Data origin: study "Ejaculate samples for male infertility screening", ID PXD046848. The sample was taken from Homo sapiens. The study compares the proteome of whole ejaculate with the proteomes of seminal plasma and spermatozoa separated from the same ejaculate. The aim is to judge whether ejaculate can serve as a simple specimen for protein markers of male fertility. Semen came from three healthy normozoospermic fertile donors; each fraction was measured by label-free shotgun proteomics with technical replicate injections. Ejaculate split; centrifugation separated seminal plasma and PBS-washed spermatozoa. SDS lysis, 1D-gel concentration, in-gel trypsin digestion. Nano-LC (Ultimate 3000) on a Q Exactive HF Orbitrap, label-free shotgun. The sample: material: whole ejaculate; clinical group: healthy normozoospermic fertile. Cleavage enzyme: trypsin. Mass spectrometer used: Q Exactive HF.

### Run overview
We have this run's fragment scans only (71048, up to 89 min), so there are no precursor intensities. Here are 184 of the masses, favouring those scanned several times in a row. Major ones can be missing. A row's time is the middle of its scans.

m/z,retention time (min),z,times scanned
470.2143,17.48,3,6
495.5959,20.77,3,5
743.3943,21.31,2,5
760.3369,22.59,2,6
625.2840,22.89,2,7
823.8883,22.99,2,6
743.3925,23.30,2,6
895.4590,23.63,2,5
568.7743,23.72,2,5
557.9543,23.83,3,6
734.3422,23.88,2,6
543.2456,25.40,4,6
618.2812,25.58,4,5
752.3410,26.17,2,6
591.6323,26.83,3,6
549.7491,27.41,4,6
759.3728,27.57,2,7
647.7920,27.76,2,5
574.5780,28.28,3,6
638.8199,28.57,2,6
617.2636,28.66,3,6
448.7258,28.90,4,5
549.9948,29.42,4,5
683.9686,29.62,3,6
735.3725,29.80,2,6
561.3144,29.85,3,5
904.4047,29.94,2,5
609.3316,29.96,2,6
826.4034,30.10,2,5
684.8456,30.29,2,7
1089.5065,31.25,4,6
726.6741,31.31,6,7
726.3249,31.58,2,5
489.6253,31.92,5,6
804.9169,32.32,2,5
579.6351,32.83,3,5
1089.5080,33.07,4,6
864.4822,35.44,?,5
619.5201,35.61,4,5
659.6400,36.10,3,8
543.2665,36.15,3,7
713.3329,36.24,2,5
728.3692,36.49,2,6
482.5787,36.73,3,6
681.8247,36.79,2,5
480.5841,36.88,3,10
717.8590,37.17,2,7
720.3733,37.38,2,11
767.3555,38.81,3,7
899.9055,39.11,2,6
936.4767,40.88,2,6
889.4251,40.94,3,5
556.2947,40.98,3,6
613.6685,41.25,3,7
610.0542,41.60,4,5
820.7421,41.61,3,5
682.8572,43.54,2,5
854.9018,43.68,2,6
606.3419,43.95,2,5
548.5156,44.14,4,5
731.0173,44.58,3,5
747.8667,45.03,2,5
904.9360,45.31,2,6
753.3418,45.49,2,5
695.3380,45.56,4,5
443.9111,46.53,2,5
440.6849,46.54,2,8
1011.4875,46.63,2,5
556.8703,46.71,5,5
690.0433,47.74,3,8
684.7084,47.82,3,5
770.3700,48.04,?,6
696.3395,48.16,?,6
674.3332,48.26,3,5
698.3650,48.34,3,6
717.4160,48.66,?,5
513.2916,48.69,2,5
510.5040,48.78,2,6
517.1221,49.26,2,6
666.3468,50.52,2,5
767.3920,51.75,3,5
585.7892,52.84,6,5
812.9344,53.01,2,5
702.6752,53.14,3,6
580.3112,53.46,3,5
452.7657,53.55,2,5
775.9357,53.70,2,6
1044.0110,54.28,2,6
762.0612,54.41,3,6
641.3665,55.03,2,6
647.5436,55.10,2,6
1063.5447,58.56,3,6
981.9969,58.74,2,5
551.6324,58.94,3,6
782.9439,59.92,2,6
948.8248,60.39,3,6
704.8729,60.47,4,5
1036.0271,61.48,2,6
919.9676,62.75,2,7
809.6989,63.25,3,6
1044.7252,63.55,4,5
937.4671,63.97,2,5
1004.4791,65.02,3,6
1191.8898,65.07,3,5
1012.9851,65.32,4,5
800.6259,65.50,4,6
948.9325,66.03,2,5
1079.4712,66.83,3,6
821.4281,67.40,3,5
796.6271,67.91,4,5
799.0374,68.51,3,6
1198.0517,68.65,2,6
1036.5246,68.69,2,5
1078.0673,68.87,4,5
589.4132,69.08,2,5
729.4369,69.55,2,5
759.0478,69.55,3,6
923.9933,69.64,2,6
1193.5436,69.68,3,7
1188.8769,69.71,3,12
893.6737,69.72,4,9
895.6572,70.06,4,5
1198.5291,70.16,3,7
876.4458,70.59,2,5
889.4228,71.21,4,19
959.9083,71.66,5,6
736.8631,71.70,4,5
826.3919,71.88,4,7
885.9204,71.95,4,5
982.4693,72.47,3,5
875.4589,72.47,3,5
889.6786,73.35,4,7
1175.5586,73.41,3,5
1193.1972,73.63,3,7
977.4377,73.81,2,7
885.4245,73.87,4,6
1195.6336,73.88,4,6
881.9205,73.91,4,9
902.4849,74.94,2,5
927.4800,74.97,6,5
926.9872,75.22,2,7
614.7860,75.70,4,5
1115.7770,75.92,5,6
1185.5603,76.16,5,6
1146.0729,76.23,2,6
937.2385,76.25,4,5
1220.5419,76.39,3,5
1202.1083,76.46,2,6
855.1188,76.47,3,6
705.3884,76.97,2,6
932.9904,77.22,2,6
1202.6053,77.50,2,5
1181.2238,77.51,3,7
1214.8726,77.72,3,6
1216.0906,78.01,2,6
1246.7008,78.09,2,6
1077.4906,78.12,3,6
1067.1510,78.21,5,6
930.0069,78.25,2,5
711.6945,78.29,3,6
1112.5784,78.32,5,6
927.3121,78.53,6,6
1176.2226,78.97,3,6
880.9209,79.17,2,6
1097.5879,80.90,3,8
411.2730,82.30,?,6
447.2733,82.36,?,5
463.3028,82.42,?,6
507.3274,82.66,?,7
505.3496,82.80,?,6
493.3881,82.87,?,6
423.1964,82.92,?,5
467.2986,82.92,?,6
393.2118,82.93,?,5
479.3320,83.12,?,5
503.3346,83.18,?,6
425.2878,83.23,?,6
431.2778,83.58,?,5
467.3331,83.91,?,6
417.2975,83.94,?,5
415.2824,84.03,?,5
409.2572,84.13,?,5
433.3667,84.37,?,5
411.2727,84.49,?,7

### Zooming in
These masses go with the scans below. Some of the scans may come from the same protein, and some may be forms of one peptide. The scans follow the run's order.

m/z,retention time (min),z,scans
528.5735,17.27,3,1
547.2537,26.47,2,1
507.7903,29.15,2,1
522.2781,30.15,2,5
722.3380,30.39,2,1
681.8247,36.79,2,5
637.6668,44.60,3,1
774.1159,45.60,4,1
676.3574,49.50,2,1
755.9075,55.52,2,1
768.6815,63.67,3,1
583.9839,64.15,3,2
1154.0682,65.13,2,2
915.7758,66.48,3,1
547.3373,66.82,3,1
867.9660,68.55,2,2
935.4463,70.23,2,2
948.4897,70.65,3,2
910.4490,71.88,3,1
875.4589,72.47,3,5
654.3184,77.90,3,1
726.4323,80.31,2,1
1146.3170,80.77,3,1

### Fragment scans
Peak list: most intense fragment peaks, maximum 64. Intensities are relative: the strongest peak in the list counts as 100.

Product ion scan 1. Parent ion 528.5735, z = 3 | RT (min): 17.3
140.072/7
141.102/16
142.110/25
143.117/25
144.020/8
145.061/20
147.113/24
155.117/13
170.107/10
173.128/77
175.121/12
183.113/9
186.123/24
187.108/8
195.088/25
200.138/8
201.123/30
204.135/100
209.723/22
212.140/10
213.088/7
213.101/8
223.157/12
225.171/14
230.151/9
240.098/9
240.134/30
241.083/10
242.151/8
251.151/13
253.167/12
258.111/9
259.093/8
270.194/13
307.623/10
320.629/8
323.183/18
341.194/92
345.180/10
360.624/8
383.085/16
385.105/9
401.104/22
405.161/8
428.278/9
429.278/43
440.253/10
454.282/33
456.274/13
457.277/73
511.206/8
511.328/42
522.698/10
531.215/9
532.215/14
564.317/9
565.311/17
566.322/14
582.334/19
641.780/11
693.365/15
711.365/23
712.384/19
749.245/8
Top hit: no peptide assigned

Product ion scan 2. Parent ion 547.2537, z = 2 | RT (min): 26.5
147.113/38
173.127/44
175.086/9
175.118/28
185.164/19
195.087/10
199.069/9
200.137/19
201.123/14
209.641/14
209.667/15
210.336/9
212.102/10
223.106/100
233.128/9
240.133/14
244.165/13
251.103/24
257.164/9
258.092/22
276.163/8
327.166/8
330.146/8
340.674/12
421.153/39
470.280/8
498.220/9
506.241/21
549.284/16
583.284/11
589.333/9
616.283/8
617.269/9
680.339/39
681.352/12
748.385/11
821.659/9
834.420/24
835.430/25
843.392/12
Top hit: SYYPC[Carbamidomethyl]YLK
Confidence in the match: 0.95
Other contenders: nothing close
From: Protein DOP1B (DOP1B, Q9Y3R5)
Ions assigned:
mz,ion
147.113,y1
223.106,a2
251.103,b2
340.674,y5 2+
421.153,int YPC[Carbamidomethyl]
583.284,y4
680.339,y5
843.392,y6

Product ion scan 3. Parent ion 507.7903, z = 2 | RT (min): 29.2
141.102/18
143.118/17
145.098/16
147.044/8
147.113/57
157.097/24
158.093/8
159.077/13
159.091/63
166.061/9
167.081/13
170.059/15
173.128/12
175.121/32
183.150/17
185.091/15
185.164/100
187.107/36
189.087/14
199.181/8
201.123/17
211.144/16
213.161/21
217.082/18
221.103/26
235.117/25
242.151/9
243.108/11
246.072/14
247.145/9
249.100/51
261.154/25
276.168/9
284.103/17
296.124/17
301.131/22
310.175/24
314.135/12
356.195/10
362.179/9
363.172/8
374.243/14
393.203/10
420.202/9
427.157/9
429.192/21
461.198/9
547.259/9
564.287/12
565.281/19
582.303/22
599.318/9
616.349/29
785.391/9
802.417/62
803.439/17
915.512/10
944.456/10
Top hit: VLWNQLNK
Confidence in the match: 0.99
Other contenders: nothing close
From: Protein DOP1B (DOP1B, Q9Y3R5)
Ions assigned:
mz,ion
147.113,y1
159.091,immonium W
185.164,a2
213.161,b2
261.154,y2
356.195,int NQL
374.243,y3
393.203,y6-NH3 2+
429.192,int WNQ
599.318,y5-NH3
616.349,y5
785.391,y6-NH3
802.417,y6
915.512,y7

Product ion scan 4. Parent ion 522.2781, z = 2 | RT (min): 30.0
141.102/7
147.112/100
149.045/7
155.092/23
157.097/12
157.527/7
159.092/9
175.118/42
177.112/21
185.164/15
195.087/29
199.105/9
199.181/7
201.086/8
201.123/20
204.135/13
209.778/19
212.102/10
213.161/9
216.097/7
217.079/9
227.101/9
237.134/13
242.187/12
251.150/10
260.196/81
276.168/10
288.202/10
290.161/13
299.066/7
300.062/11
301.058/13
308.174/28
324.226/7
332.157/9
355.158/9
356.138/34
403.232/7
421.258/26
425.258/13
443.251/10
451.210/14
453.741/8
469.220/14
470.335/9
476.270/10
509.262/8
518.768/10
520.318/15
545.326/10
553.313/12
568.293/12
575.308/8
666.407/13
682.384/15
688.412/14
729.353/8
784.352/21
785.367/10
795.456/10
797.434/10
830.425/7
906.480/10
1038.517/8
Top hit: HW[Dioxidation]LVTDIK
Confidence in the match: 0.90
Other contenders: nothing close
From: Phosphatidylethanolamine-binding protein 4 (PEBP4, Q96S96)
Ions assigned:
mz,ion
147.112,y1
159.092,immonium W
242.187,y2-H2O
260.196,y2
356.138,b2
451.210,b3-H2O
469.220,b3
476.270,y4
568.293,b4
688.412,y6
784.352,b6
906.480,y7

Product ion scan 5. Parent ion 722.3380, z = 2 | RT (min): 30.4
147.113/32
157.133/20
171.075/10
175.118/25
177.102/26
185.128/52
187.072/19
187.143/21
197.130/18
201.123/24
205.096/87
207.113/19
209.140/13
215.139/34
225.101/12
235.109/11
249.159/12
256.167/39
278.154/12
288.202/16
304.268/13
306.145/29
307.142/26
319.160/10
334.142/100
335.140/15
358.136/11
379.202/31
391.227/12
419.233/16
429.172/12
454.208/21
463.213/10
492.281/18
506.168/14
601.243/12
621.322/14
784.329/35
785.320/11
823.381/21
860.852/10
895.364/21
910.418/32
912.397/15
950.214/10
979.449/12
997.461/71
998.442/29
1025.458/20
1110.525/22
Top hit: FGEISSSDEITMK
Confidence in the match: 0.99
Other contenders: nothing close
From: Protein DOP1B (DOP1B, Q9Y3R5)
Ions assigned:
mz,ion
147.113,y1
177.102,a2
187.072,int GE
187.143,int IT-CO
197.130,int IT-H2O
201.123,int IS
205.096,b2
215.139,int IT
278.154,y2
306.145,a3
334.142,b3
379.202,y3
492.281,y4
621.322,y5
823.381,y7
910.418,y8
979.449,y9-H2O
997.461,y9
1110.525,y10

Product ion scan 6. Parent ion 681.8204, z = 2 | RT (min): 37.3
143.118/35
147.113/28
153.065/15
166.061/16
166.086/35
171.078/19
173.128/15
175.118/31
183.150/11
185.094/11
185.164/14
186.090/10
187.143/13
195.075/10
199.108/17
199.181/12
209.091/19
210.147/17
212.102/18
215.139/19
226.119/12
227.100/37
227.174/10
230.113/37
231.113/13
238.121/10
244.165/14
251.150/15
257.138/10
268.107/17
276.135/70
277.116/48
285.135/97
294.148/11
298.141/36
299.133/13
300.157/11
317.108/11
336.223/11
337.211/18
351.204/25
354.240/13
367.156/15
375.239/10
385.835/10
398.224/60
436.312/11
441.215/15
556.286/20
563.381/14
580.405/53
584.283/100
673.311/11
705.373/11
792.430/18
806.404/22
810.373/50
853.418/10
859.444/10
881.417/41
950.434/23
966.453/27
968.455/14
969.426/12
Top hit: FHLGEPEASTQF
Confidence in the match: 0.99
Other contenders: nothing close
From: Phosphatidylethanolamine-binding protein 4 (PEBP4, Q96S96)
Ions assigned:
mz,ion
166.086,y1
257.138,a2
276.135,y2-H2O
277.116,y2-NH3
285.135,b2
294.148,y2
298.141,int PEA
300.157,int LGE
398.224,b3
441.215,b8 2+
556.286,a5
584.283,b5
673.311,precursor-NH3 2+
810.373,b7
853.418,a8
881.417,b8
950.434,b9-H2O
968.455,b9

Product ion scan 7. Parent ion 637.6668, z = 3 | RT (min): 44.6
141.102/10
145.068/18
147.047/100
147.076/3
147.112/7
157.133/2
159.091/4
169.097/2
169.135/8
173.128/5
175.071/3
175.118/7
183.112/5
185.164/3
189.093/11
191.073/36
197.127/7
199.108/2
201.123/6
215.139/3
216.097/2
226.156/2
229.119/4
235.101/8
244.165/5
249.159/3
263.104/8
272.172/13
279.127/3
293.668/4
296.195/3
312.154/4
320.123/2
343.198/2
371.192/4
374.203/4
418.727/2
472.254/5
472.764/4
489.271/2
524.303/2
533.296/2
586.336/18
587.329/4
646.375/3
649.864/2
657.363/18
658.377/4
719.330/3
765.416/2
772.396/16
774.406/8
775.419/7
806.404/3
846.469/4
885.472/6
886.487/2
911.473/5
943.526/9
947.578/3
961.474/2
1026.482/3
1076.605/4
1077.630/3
Top hit: IWGSSQLIDHPYLEPR
Confidence in the match: 0.65
Other contenders: anything else 0.35
From: Serine/threonine-protein phosphatase 2A activator (PTPA, Q15257), if the peptide is right
Ions assigned:
mz,ion
159.091,immonium W
175.118,y1
272.172,y2
772.396,b7
774.406,y6
806.404,y14 2+
885.472,b8
911.473,y7
1026.482,y8

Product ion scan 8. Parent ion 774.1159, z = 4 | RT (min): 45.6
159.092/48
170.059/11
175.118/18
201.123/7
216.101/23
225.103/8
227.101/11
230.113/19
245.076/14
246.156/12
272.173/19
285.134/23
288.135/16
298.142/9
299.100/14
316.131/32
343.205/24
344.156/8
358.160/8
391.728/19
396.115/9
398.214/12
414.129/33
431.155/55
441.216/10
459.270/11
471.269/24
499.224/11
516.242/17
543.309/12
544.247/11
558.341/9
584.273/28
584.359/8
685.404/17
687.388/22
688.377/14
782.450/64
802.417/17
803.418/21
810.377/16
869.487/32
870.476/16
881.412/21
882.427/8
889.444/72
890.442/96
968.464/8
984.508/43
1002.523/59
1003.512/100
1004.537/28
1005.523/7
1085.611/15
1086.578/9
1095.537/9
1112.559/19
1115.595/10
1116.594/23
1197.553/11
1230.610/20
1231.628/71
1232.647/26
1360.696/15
Relative to scan 6, the neutral mass is about 1730.81 Da heavier. Shared peaks include scan 6's b2, b3, b5, b7, b8, b8 2+ and b9.
Top hit: FHLGEPEASTQFMTQNYQDSPTLQAPR
Confidence in the match: 0.99
Other contenders: nothing close
From: Phosphatidylethanolamine-binding protein 4 (PEBP4, Q96S96)
Ions assigned:
mz,ion
175.118,y1
272.173,y2
285.134,b2
298.142,int PEA
343.205,y3
344.156,int TQN
391.728,y7 2+
398.214,b3
441.216,b8 2+
471.269,y4
584.273,b5
584.359,y5
685.404,y6
782.450,y7
810.377,b7
869.487,y8
881.412,b8
968.464,b9
984.508,y9
1095.537,y10-NH3
1112.559,y10
1197.553,b11

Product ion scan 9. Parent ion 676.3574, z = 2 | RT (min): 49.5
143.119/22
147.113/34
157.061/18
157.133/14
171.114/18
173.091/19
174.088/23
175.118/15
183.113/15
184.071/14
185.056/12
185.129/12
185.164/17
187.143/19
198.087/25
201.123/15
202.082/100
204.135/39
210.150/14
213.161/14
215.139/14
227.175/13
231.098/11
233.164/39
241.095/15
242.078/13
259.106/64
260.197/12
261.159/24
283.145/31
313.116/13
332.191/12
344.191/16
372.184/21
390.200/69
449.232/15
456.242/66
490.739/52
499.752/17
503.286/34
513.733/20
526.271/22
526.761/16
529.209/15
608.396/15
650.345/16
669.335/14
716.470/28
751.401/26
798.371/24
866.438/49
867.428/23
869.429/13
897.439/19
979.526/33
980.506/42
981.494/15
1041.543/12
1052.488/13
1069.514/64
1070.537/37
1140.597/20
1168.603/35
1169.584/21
Top hit: unassigned

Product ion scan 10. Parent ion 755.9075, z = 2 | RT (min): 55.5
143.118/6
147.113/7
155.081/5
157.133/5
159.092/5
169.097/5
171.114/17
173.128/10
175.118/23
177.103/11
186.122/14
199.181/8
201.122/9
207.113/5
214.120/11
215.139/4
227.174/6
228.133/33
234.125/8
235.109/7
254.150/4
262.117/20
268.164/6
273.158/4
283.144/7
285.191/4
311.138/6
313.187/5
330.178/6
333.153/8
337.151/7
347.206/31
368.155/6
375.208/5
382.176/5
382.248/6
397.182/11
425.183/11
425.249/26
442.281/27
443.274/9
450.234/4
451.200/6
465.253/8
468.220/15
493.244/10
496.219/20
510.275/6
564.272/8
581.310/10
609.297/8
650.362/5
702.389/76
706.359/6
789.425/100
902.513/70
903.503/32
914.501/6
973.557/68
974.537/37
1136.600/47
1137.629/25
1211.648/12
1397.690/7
Top hit: IGGFYALSPYPGLR
Confidence in the match: 0.99
Other contenders: nothing close
From: Sphingomyelin phosphodiesterase (SMPD1, P17405)
Ions assigned:
mz,ion
143.118,a2
155.081,int PG
171.114,b2
173.128,int LS-CO
175.118,y1
201.122,int LS
207.113,int YA-CO
228.133,b3
235.109,int YA
262.117,int GGF
268.164,int PGL
283.144,int FY-CO
311.138,int FY
347.206,a4
375.208,b4
382.176,int FYA
425.183,int GGFY
425.249,y4-NH3
442.281,y4
581.310,a6
609.297,b6
702.389,y6
789.425,y7
902.513,y8
973.557,y9
1136.600,y10

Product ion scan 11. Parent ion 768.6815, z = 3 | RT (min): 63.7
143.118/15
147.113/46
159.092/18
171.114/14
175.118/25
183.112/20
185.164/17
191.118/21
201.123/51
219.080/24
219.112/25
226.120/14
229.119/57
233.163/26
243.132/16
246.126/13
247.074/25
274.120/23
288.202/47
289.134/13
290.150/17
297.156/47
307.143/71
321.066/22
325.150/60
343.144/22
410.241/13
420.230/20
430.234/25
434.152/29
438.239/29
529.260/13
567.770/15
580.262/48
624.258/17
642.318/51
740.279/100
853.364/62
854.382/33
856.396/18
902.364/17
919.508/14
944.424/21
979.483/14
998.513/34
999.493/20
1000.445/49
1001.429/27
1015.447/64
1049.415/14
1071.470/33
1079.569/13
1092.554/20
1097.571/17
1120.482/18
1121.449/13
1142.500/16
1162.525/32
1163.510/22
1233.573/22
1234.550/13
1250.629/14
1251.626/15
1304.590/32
Top hit: IDYGTGHEAAFAAFLC[Carbamidomethyl]C[Carbamidomethyl]LC[Carbamidomethyl]K
Confidence in the match: 0.99
Other contenders: nothing close
From: Serine/threonine-protein phosphatase 2A activator (PTPA, Q15257)
Ions assigned:
mz,ion
147.113,y1
191.118,int AF-CO
201.123,a2
219.112,int AF
229.119,b2
246.126,int LC[Carbamidomethyl]-CO
274.120,int LC[Carbamidomethyl]
289.134,y2-H2O
290.150,int AAF
307.143,y2
321.066,int C[Carbamidomethyl]C[Carbamidomethyl]
420.230,y3
434.152,int LC[Carbamidomethyl]C[Carbamidomethyl]
580.262,y4
740.279,y5
853.364,y6
944.424,b9
1000.445,y7
1015.447,b10
1071.470,y8
1142.500,y9
1162.525,b11
1233.573,b12
1304.590,b13

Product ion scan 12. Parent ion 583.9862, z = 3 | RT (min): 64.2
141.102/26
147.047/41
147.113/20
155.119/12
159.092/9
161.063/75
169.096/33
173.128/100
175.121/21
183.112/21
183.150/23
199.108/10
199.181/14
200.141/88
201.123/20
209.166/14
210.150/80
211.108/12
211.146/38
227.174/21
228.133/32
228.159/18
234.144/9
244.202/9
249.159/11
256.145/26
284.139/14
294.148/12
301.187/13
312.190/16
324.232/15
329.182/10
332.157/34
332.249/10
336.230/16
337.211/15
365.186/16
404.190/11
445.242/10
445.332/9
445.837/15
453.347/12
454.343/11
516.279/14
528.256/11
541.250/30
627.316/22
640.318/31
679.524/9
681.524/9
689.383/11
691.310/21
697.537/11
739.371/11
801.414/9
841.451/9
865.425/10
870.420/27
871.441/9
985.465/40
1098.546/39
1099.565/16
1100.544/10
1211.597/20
Top hit: NITPLLLDMVVHNDR
Confidence in the match: 0.90
Other contenders: nothing close
From: Histone H2A-Bbd type 2/3 (H2AB2, P0C5Z0) (or a close relative)
Ions assigned:
mz,ion
175.121,y1
200.141,a2
211.108,b2-NH3
228.133,b2
301.187,a3
312.190,int ITP
329.182,b3
404.190,y3
541.250,y4
640.318,y5
739.371,y6
870.420,y7
985.465,y8
1098.546,y9
1211.597,y10

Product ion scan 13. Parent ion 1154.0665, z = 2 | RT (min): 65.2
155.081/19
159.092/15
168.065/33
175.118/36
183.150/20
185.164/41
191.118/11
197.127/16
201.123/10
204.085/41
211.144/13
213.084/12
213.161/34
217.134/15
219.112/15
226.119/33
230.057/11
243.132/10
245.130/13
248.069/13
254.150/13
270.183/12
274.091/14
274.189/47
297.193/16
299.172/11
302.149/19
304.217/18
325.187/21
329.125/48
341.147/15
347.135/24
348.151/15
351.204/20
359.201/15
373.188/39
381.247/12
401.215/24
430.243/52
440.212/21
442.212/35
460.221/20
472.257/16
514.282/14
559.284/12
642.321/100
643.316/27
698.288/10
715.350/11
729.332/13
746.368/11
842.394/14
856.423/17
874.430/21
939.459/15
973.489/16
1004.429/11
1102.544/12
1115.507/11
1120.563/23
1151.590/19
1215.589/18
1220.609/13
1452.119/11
Top hit: FPGAVDGATYILVM[Oxidation]VDPDAPSR
Confidence in the match: 0.99
Other contenders: nothing close
From: Phosphatidylethanolamine-binding protein 4 (PEBP4, Q96S96)
Ions assigned:
mz,ion
175.118,y1
217.134,a2
226.119,int PGA
245.130,b2
302.149,b3
325.187,int PGAV
359.201,y3
373.188,b4
430.243,y4
440.212,int PGAVD
472.257,b5
642.321,y6
715.350,b8
746.368,y13 2+
856.423,y8
939.459,y9-CH4SO
1215.589,y11

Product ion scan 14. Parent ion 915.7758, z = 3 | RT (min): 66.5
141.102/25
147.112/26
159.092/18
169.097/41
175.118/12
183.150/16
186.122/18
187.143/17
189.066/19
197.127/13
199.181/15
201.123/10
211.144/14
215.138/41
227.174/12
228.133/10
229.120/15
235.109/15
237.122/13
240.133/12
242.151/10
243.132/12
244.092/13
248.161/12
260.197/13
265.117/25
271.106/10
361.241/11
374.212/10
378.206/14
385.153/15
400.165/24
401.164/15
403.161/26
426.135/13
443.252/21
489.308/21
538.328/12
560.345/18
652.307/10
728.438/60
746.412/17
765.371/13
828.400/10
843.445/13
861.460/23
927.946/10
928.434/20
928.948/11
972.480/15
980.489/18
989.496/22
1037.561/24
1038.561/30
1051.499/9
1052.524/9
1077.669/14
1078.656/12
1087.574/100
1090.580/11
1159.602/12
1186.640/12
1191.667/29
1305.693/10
Top hit: ILM[Oxidation]YDITNEESFNAVQDWATQIK
Confidence in the match: 0.99
Other contenders: nothing close
From: Ras-related protein Rab-3B (RAB3B, P20337)
Ions assigned:
mz,ion
147.112,y1
159.092,immonium W
199.181,a2
227.174,b2
260.197,y2
374.212,b3
426.135,int M[Oxidation]YD
489.308,y4
560.345,y5
652.307,b5
746.412,y6
765.371,b6
843.445,y7-H2O
861.460,y7
972.480,y8-NH3
980.489,b8
989.496,y8
1159.602,y10

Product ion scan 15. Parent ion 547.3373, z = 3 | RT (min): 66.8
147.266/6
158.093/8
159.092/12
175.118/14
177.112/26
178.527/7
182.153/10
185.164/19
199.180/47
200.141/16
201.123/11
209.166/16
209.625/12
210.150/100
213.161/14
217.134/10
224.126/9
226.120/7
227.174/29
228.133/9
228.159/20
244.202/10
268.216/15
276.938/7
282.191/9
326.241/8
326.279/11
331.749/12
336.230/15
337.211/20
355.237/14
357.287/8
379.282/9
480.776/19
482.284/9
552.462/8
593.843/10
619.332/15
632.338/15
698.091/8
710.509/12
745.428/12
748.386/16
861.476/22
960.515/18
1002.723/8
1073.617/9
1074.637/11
Top hit: LLQVLIVLEHHLGR
Confidence in the match: 0.99
Other contenders: nothing close
From: Protein DOP1B (DOP1B, Q9Y3R5)
Ions assigned:
mz,ion
158.093,y1-NH3
175.118,y1
199.180,a2
209.166,b2-H2O
227.174,b2
355.237,b3
480.776,y8 2+
482.284,y4
619.332,y5
748.386,y6
861.476,y7
1073.617,y9

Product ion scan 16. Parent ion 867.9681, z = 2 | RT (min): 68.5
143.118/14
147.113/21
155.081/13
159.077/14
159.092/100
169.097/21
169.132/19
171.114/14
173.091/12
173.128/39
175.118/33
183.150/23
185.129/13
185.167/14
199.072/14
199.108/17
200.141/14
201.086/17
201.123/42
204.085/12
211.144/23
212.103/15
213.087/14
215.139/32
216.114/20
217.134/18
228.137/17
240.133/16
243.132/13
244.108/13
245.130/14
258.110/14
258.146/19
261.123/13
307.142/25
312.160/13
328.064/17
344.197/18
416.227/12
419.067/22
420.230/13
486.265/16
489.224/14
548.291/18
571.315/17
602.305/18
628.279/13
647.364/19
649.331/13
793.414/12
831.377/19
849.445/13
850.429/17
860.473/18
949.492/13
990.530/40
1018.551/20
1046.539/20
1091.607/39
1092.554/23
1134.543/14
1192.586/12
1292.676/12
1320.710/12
Top hit: SLGWTVTPFVVQIC[Carbamidomethyl]K
Confidence in the match: 0.99
Other contenders: nothing close
From: Protein DOP1B (DOP1B, Q9Y3R5)
Ions assigned:
mz,ion
147.113,y1
159.092,immonium W
173.128,a2
201.123,b2
240.133,b3-H2O
258.146,b3
307.142,y2
344.197,int PFV
420.230,y3
548.291,y4
647.364,y5
990.530,y8
1091.607,y9

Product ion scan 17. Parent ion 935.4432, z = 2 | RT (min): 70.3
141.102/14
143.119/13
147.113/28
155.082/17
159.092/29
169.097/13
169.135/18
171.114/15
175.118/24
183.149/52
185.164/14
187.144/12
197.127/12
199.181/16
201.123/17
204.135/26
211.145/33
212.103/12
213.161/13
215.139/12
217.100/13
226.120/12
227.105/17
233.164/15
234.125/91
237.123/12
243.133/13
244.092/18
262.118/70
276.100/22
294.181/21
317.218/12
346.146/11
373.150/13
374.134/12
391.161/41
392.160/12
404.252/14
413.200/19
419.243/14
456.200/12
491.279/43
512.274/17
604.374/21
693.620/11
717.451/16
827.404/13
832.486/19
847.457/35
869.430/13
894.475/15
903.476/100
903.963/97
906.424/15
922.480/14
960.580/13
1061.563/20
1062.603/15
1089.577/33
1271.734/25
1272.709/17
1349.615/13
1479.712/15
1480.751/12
Top hit: NFESSSEWADLISSLGK
Confidence in the match: 0.99
Other contenders: nothing close
From: Protein DOP1B (DOP1B, Q9Y3R5)
Ions assigned:
mz,ion
147.113,y1
159.092,immonium W
204.135,y2
234.125,a2
262.118,b2
317.218,y3
373.150,b3-H2O
374.134,b3-NH3
391.161,b3
404.252,y4
491.279,y5
604.374,y6
717.451,y7
832.486,y8
869.430,y16-H2O 2+
1089.577,y10
1479.712,y14

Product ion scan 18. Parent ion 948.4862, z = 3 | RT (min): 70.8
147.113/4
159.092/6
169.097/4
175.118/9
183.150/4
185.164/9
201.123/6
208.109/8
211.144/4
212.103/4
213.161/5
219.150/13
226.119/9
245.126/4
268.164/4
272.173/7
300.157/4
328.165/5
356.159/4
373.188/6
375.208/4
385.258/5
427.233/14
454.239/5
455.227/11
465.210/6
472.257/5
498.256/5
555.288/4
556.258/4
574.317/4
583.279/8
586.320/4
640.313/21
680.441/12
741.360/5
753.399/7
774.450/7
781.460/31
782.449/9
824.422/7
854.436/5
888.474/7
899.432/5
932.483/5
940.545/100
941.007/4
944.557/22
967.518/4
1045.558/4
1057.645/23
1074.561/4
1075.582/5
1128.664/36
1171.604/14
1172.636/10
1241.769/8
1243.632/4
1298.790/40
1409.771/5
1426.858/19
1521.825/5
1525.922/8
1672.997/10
Top hit: VSVPDANGPSVGEIPQSELILYLSAC[Carbamidomethyl]K
Confidence in the match: 0.90
Other contenders: nothing close
From: Protein DOP1B (DOP1B, Q9Y3R5)
Ions assigned:
mz,ion
147.113,y1
169.097,b2-H2O
268.164,b3-H2O
465.210,y4
498.256,b5
741.360,y6
854.436,y7
967.518,y8
1521.825,y13

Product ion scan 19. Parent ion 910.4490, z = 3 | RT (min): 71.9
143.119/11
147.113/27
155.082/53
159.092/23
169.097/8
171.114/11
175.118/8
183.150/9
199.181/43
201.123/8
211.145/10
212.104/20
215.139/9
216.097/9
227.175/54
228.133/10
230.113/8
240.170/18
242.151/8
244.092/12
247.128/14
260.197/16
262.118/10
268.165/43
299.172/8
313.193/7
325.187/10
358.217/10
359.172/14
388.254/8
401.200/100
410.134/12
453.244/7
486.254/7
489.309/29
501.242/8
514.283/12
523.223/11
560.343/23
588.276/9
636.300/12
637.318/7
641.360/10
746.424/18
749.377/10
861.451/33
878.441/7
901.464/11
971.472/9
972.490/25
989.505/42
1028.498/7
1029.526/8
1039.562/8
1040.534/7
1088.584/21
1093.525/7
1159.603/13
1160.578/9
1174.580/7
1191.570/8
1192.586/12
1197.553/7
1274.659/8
Relative to scan 14, this peptide measures about 15.98 Da lighter. Shared peaks include scan 14's y1, y2, y4, y5, y6, y7, y8 and y10. Shifted by that mass: that scan's b6 to 749.377.
Top hit: ILMYDITNEESFNAVQDWATQIK
Confidence in the match: 0.99
Other contenders: nothing close
From: Ras-related protein Rab-3B (RAB3B, P20337)
Ions assigned:
mz,ion
143.119,int AV-CO
147.113,y1
159.092,immonium W
171.114,int AV
199.181,a2
212.104,int TQ-H2O
215.139,int IT
216.097,int TN
227.175,b2
228.133,int VQ
230.113,int TQ
242.151,int QI
244.092,int NE
260.197,y2
262.118,int FN
299.172,int AVQ
358.217,b3
359.172,int WAT
388.254,y3
486.254,y8-H2O 2+
489.309,y4
523.223,int LMYD
560.343,y5
636.300,b5
746.424,y6
749.377,b6
861.451,y7
972.490,y8-NH3
989.505,y8
1088.584,y9
1093.525,b9
1159.603,y10

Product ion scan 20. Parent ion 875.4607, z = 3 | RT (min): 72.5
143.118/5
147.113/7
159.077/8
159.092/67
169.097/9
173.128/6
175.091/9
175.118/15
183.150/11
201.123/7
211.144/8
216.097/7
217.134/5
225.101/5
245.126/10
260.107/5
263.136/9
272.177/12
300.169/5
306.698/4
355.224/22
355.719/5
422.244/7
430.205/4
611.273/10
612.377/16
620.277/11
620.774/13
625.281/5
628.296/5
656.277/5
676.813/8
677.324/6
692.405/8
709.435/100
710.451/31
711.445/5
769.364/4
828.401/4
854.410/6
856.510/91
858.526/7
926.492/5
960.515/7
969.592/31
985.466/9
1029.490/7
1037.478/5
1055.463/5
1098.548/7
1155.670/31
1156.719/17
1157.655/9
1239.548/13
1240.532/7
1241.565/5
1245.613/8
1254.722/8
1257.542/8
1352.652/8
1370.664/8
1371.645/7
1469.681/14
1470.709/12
Top hit: AMGINNTHTDTTIVWIFPPQVLR
Confidence in the match: 0.90
Other contenders: nothing close
From: PIK3R3 upstream open reading frame protein (P3R3URF, A0A087WWA1)
Ions assigned:
mz,ion
159.092,immonium W
175.091,a2
175.118,y1
216.097,int NT
260.107,b3
272.177,int WI-CO
300.169,int WI
306.698,y5 2+
355.224,y6 2+
422.244,int PPQV
612.377,y5
620.277,b12-H2O 2+
620.774,b12-NH3 2+
676.813,b13-H2O 2+
692.405,y6-NH3
709.435,y6
828.401,b15 2+
856.510,y7
969.592,y8
1055.463,b10
1155.670,y9
1239.548,b12-H2O
1240.532,b12-NH3
1254.722,y10
1257.542,b12
1352.652,b13-H2O
1469.681,b14

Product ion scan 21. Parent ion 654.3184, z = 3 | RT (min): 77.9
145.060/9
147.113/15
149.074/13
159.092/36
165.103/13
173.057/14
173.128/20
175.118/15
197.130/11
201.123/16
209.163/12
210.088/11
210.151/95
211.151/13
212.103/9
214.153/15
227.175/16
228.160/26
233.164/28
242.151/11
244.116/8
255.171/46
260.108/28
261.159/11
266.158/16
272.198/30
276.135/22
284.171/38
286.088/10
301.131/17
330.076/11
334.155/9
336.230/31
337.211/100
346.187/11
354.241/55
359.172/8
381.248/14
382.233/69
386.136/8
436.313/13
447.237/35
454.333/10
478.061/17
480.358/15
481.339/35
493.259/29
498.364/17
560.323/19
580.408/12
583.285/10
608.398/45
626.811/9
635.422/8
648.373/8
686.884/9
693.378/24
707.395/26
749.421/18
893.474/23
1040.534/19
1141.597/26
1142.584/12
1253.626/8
Top hit: GDMQLFQTFWFLYHK
Confidence in the match: 0.99
Other contenders: nothing close
From: Sphingomyelin phosphodiesterase (SMPD1, P17405)
Ions assigned:
mz,ion
145.060,a2
147.113,y1
159.092,immonium W
173.057,b2
284.171,y2
286.088,b3-H2O
447.237,y3
560.323,y4
626.811,y9-NH3 2+
707.395,y5
893.474,y6
1040.534,y7
1141.597,y8

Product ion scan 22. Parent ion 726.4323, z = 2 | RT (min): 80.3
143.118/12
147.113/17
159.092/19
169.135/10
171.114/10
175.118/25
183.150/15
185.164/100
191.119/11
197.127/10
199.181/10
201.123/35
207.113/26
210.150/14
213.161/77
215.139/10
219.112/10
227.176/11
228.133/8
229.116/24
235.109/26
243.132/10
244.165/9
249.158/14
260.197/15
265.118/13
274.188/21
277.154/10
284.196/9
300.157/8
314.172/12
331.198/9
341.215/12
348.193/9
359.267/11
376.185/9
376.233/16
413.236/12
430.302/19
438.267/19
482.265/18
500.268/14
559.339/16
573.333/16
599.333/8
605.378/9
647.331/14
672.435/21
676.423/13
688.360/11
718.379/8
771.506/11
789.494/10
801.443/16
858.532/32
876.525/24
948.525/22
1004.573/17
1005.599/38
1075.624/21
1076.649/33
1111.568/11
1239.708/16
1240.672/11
Top hit: VLYAFSVLEAVLK
Confidence in the match: 0.99
Other contenders: nothing close
From: Protein DOP1B (DOP1B, Q9Y3R5)
Ions assigned:
mz,ion
147.113,y1
185.164,a2
213.161,b2
260.197,y2
284.196,int AVL
300.157,int EAV
314.172,int LEA
348.193,int LYA
359.267,y3
430.302,y4
559.339,y5
672.435,y6
771.506,y7
858.532,y8
1005.599,y9
1076.649,y10
1239.708,y11

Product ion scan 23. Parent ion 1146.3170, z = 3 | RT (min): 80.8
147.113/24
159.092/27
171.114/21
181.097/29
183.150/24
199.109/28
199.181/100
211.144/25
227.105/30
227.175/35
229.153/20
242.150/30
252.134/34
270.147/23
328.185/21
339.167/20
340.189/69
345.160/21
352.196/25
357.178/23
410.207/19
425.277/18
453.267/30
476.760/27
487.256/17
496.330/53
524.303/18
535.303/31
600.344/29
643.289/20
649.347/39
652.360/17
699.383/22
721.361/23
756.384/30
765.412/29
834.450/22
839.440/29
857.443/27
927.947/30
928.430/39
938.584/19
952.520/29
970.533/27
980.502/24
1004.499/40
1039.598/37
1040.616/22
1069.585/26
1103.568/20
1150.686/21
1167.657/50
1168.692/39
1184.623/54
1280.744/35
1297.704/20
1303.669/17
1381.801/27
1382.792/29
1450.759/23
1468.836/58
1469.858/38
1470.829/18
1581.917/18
Top hit: IIPTASASQLTLVDLVC[Carbamidomethyl]ALSTLQTDTLLHLVK via the M+2 peak
Confidence in the match: 0.90
Other contenders: nothing close
From: Protein DOP1B (DOP1B, Q9Y3R5)
Ions assigned:
mz,ion
147.113,y1
199.181,a2
227.175,b2
229.153,y2-NH3
252.134,int PTA-H2O
270.147,int PTA
328.185,int LVD
345.160,int C[Carbamidomethyl]AL
357.178,int PTAS
425.277,b4
496.330,y4
938.584,y8
1039.598,y9
1167.657,y10
1280.744,y11
1381.801,y12
1468.836,y13
1581.917,y14

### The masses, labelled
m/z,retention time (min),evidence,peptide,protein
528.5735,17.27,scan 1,unassigned,-
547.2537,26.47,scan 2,SYYPC[Carbamidomethyl]YLK,DOP1B
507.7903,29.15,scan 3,VLWNQLNK,DOP1B
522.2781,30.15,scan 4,HW[Dioxidation]LVTDIK,PEBP4
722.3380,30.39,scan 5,FGEISSSDEITMK,DOP1B
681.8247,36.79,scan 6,FHLGEPEASTQF,PEBP4
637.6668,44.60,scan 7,IWGSSQLIDHPYLEPR (uncertain),"PTPA, if the peptide is right"
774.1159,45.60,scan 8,FHLGEPEASTQFMTQNYQDSPTLQAPR,PEBP4
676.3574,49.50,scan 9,unassigned,-
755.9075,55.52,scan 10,IGGFYALSPYPGLR,SMPD1
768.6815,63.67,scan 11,IDYGTGHEAAFAAFLC[Carbamidomethyl]C[Carbamidomethyl]LC[Carbamidomethyl]K,PTPA
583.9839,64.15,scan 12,NITPLLLDMVVHNDR,H2AB2 (or a close relative)
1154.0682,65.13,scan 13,FPGAVDGATYILVM[Oxidation]VDPDAPSR,PEBP4
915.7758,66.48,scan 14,ILM[Oxidation]YDITNEESFNAVQDWATQIK,RAB3B
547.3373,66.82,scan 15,LLQVLIVLEHHLGR,DOP1B
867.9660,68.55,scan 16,SLGWTVTPFVVQIC[Carbamidomethyl]K,DOP1B
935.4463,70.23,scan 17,NFESSSEWADLISSLGK,DOP1B
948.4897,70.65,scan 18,VSVPDANGPSVGEIPQSELILYLSAC[Carbamidomethyl]K,DOP1B
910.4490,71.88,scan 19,ILMYDITNEESFNAVQDWATQIK,RAB3B
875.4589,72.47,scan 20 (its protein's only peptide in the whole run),AMGINNTHTDTTIVWIFPPQVLR,P3R3URF (rests on one peptide)
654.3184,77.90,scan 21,GDMQLFQTFWFLYHK,SMPD1
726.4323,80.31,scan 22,VLYAFSVLEAVLK,DOP1B
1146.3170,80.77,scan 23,IIPTASASQLTLVDLVC[Carbamidomethyl]ALSTLQTDTLLHLVK via the M+2 peak,DOP1B

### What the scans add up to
- Scans 2, 3, 5, 15, 16, 17, 18, 22 and 23: 9 peptides of Protein DOP1B (DOP1B, Q9Y3R5). These scans cover residues 27-43, 879-886, 1240-1252, 1325-1332, 1444-1457, 1533-1547, 1708-1739, 2128-2154 and 2214-2226 of its 2298 residues.
- Scans 4, 6, 8 and 13: 4 peptides of Phosphatidylethanolamine-binding protein 4 (PEBP4, Q96S96). These scans cover residues 81-102, 112-119 and 184-210 of its 227 residues.
- Scans 10 and 21: 2 peptides of Sphingomyelin phosphodiesterase (SMPD1, P17405). These scans cover residues 365-378 and 564-578 of its 631 residues.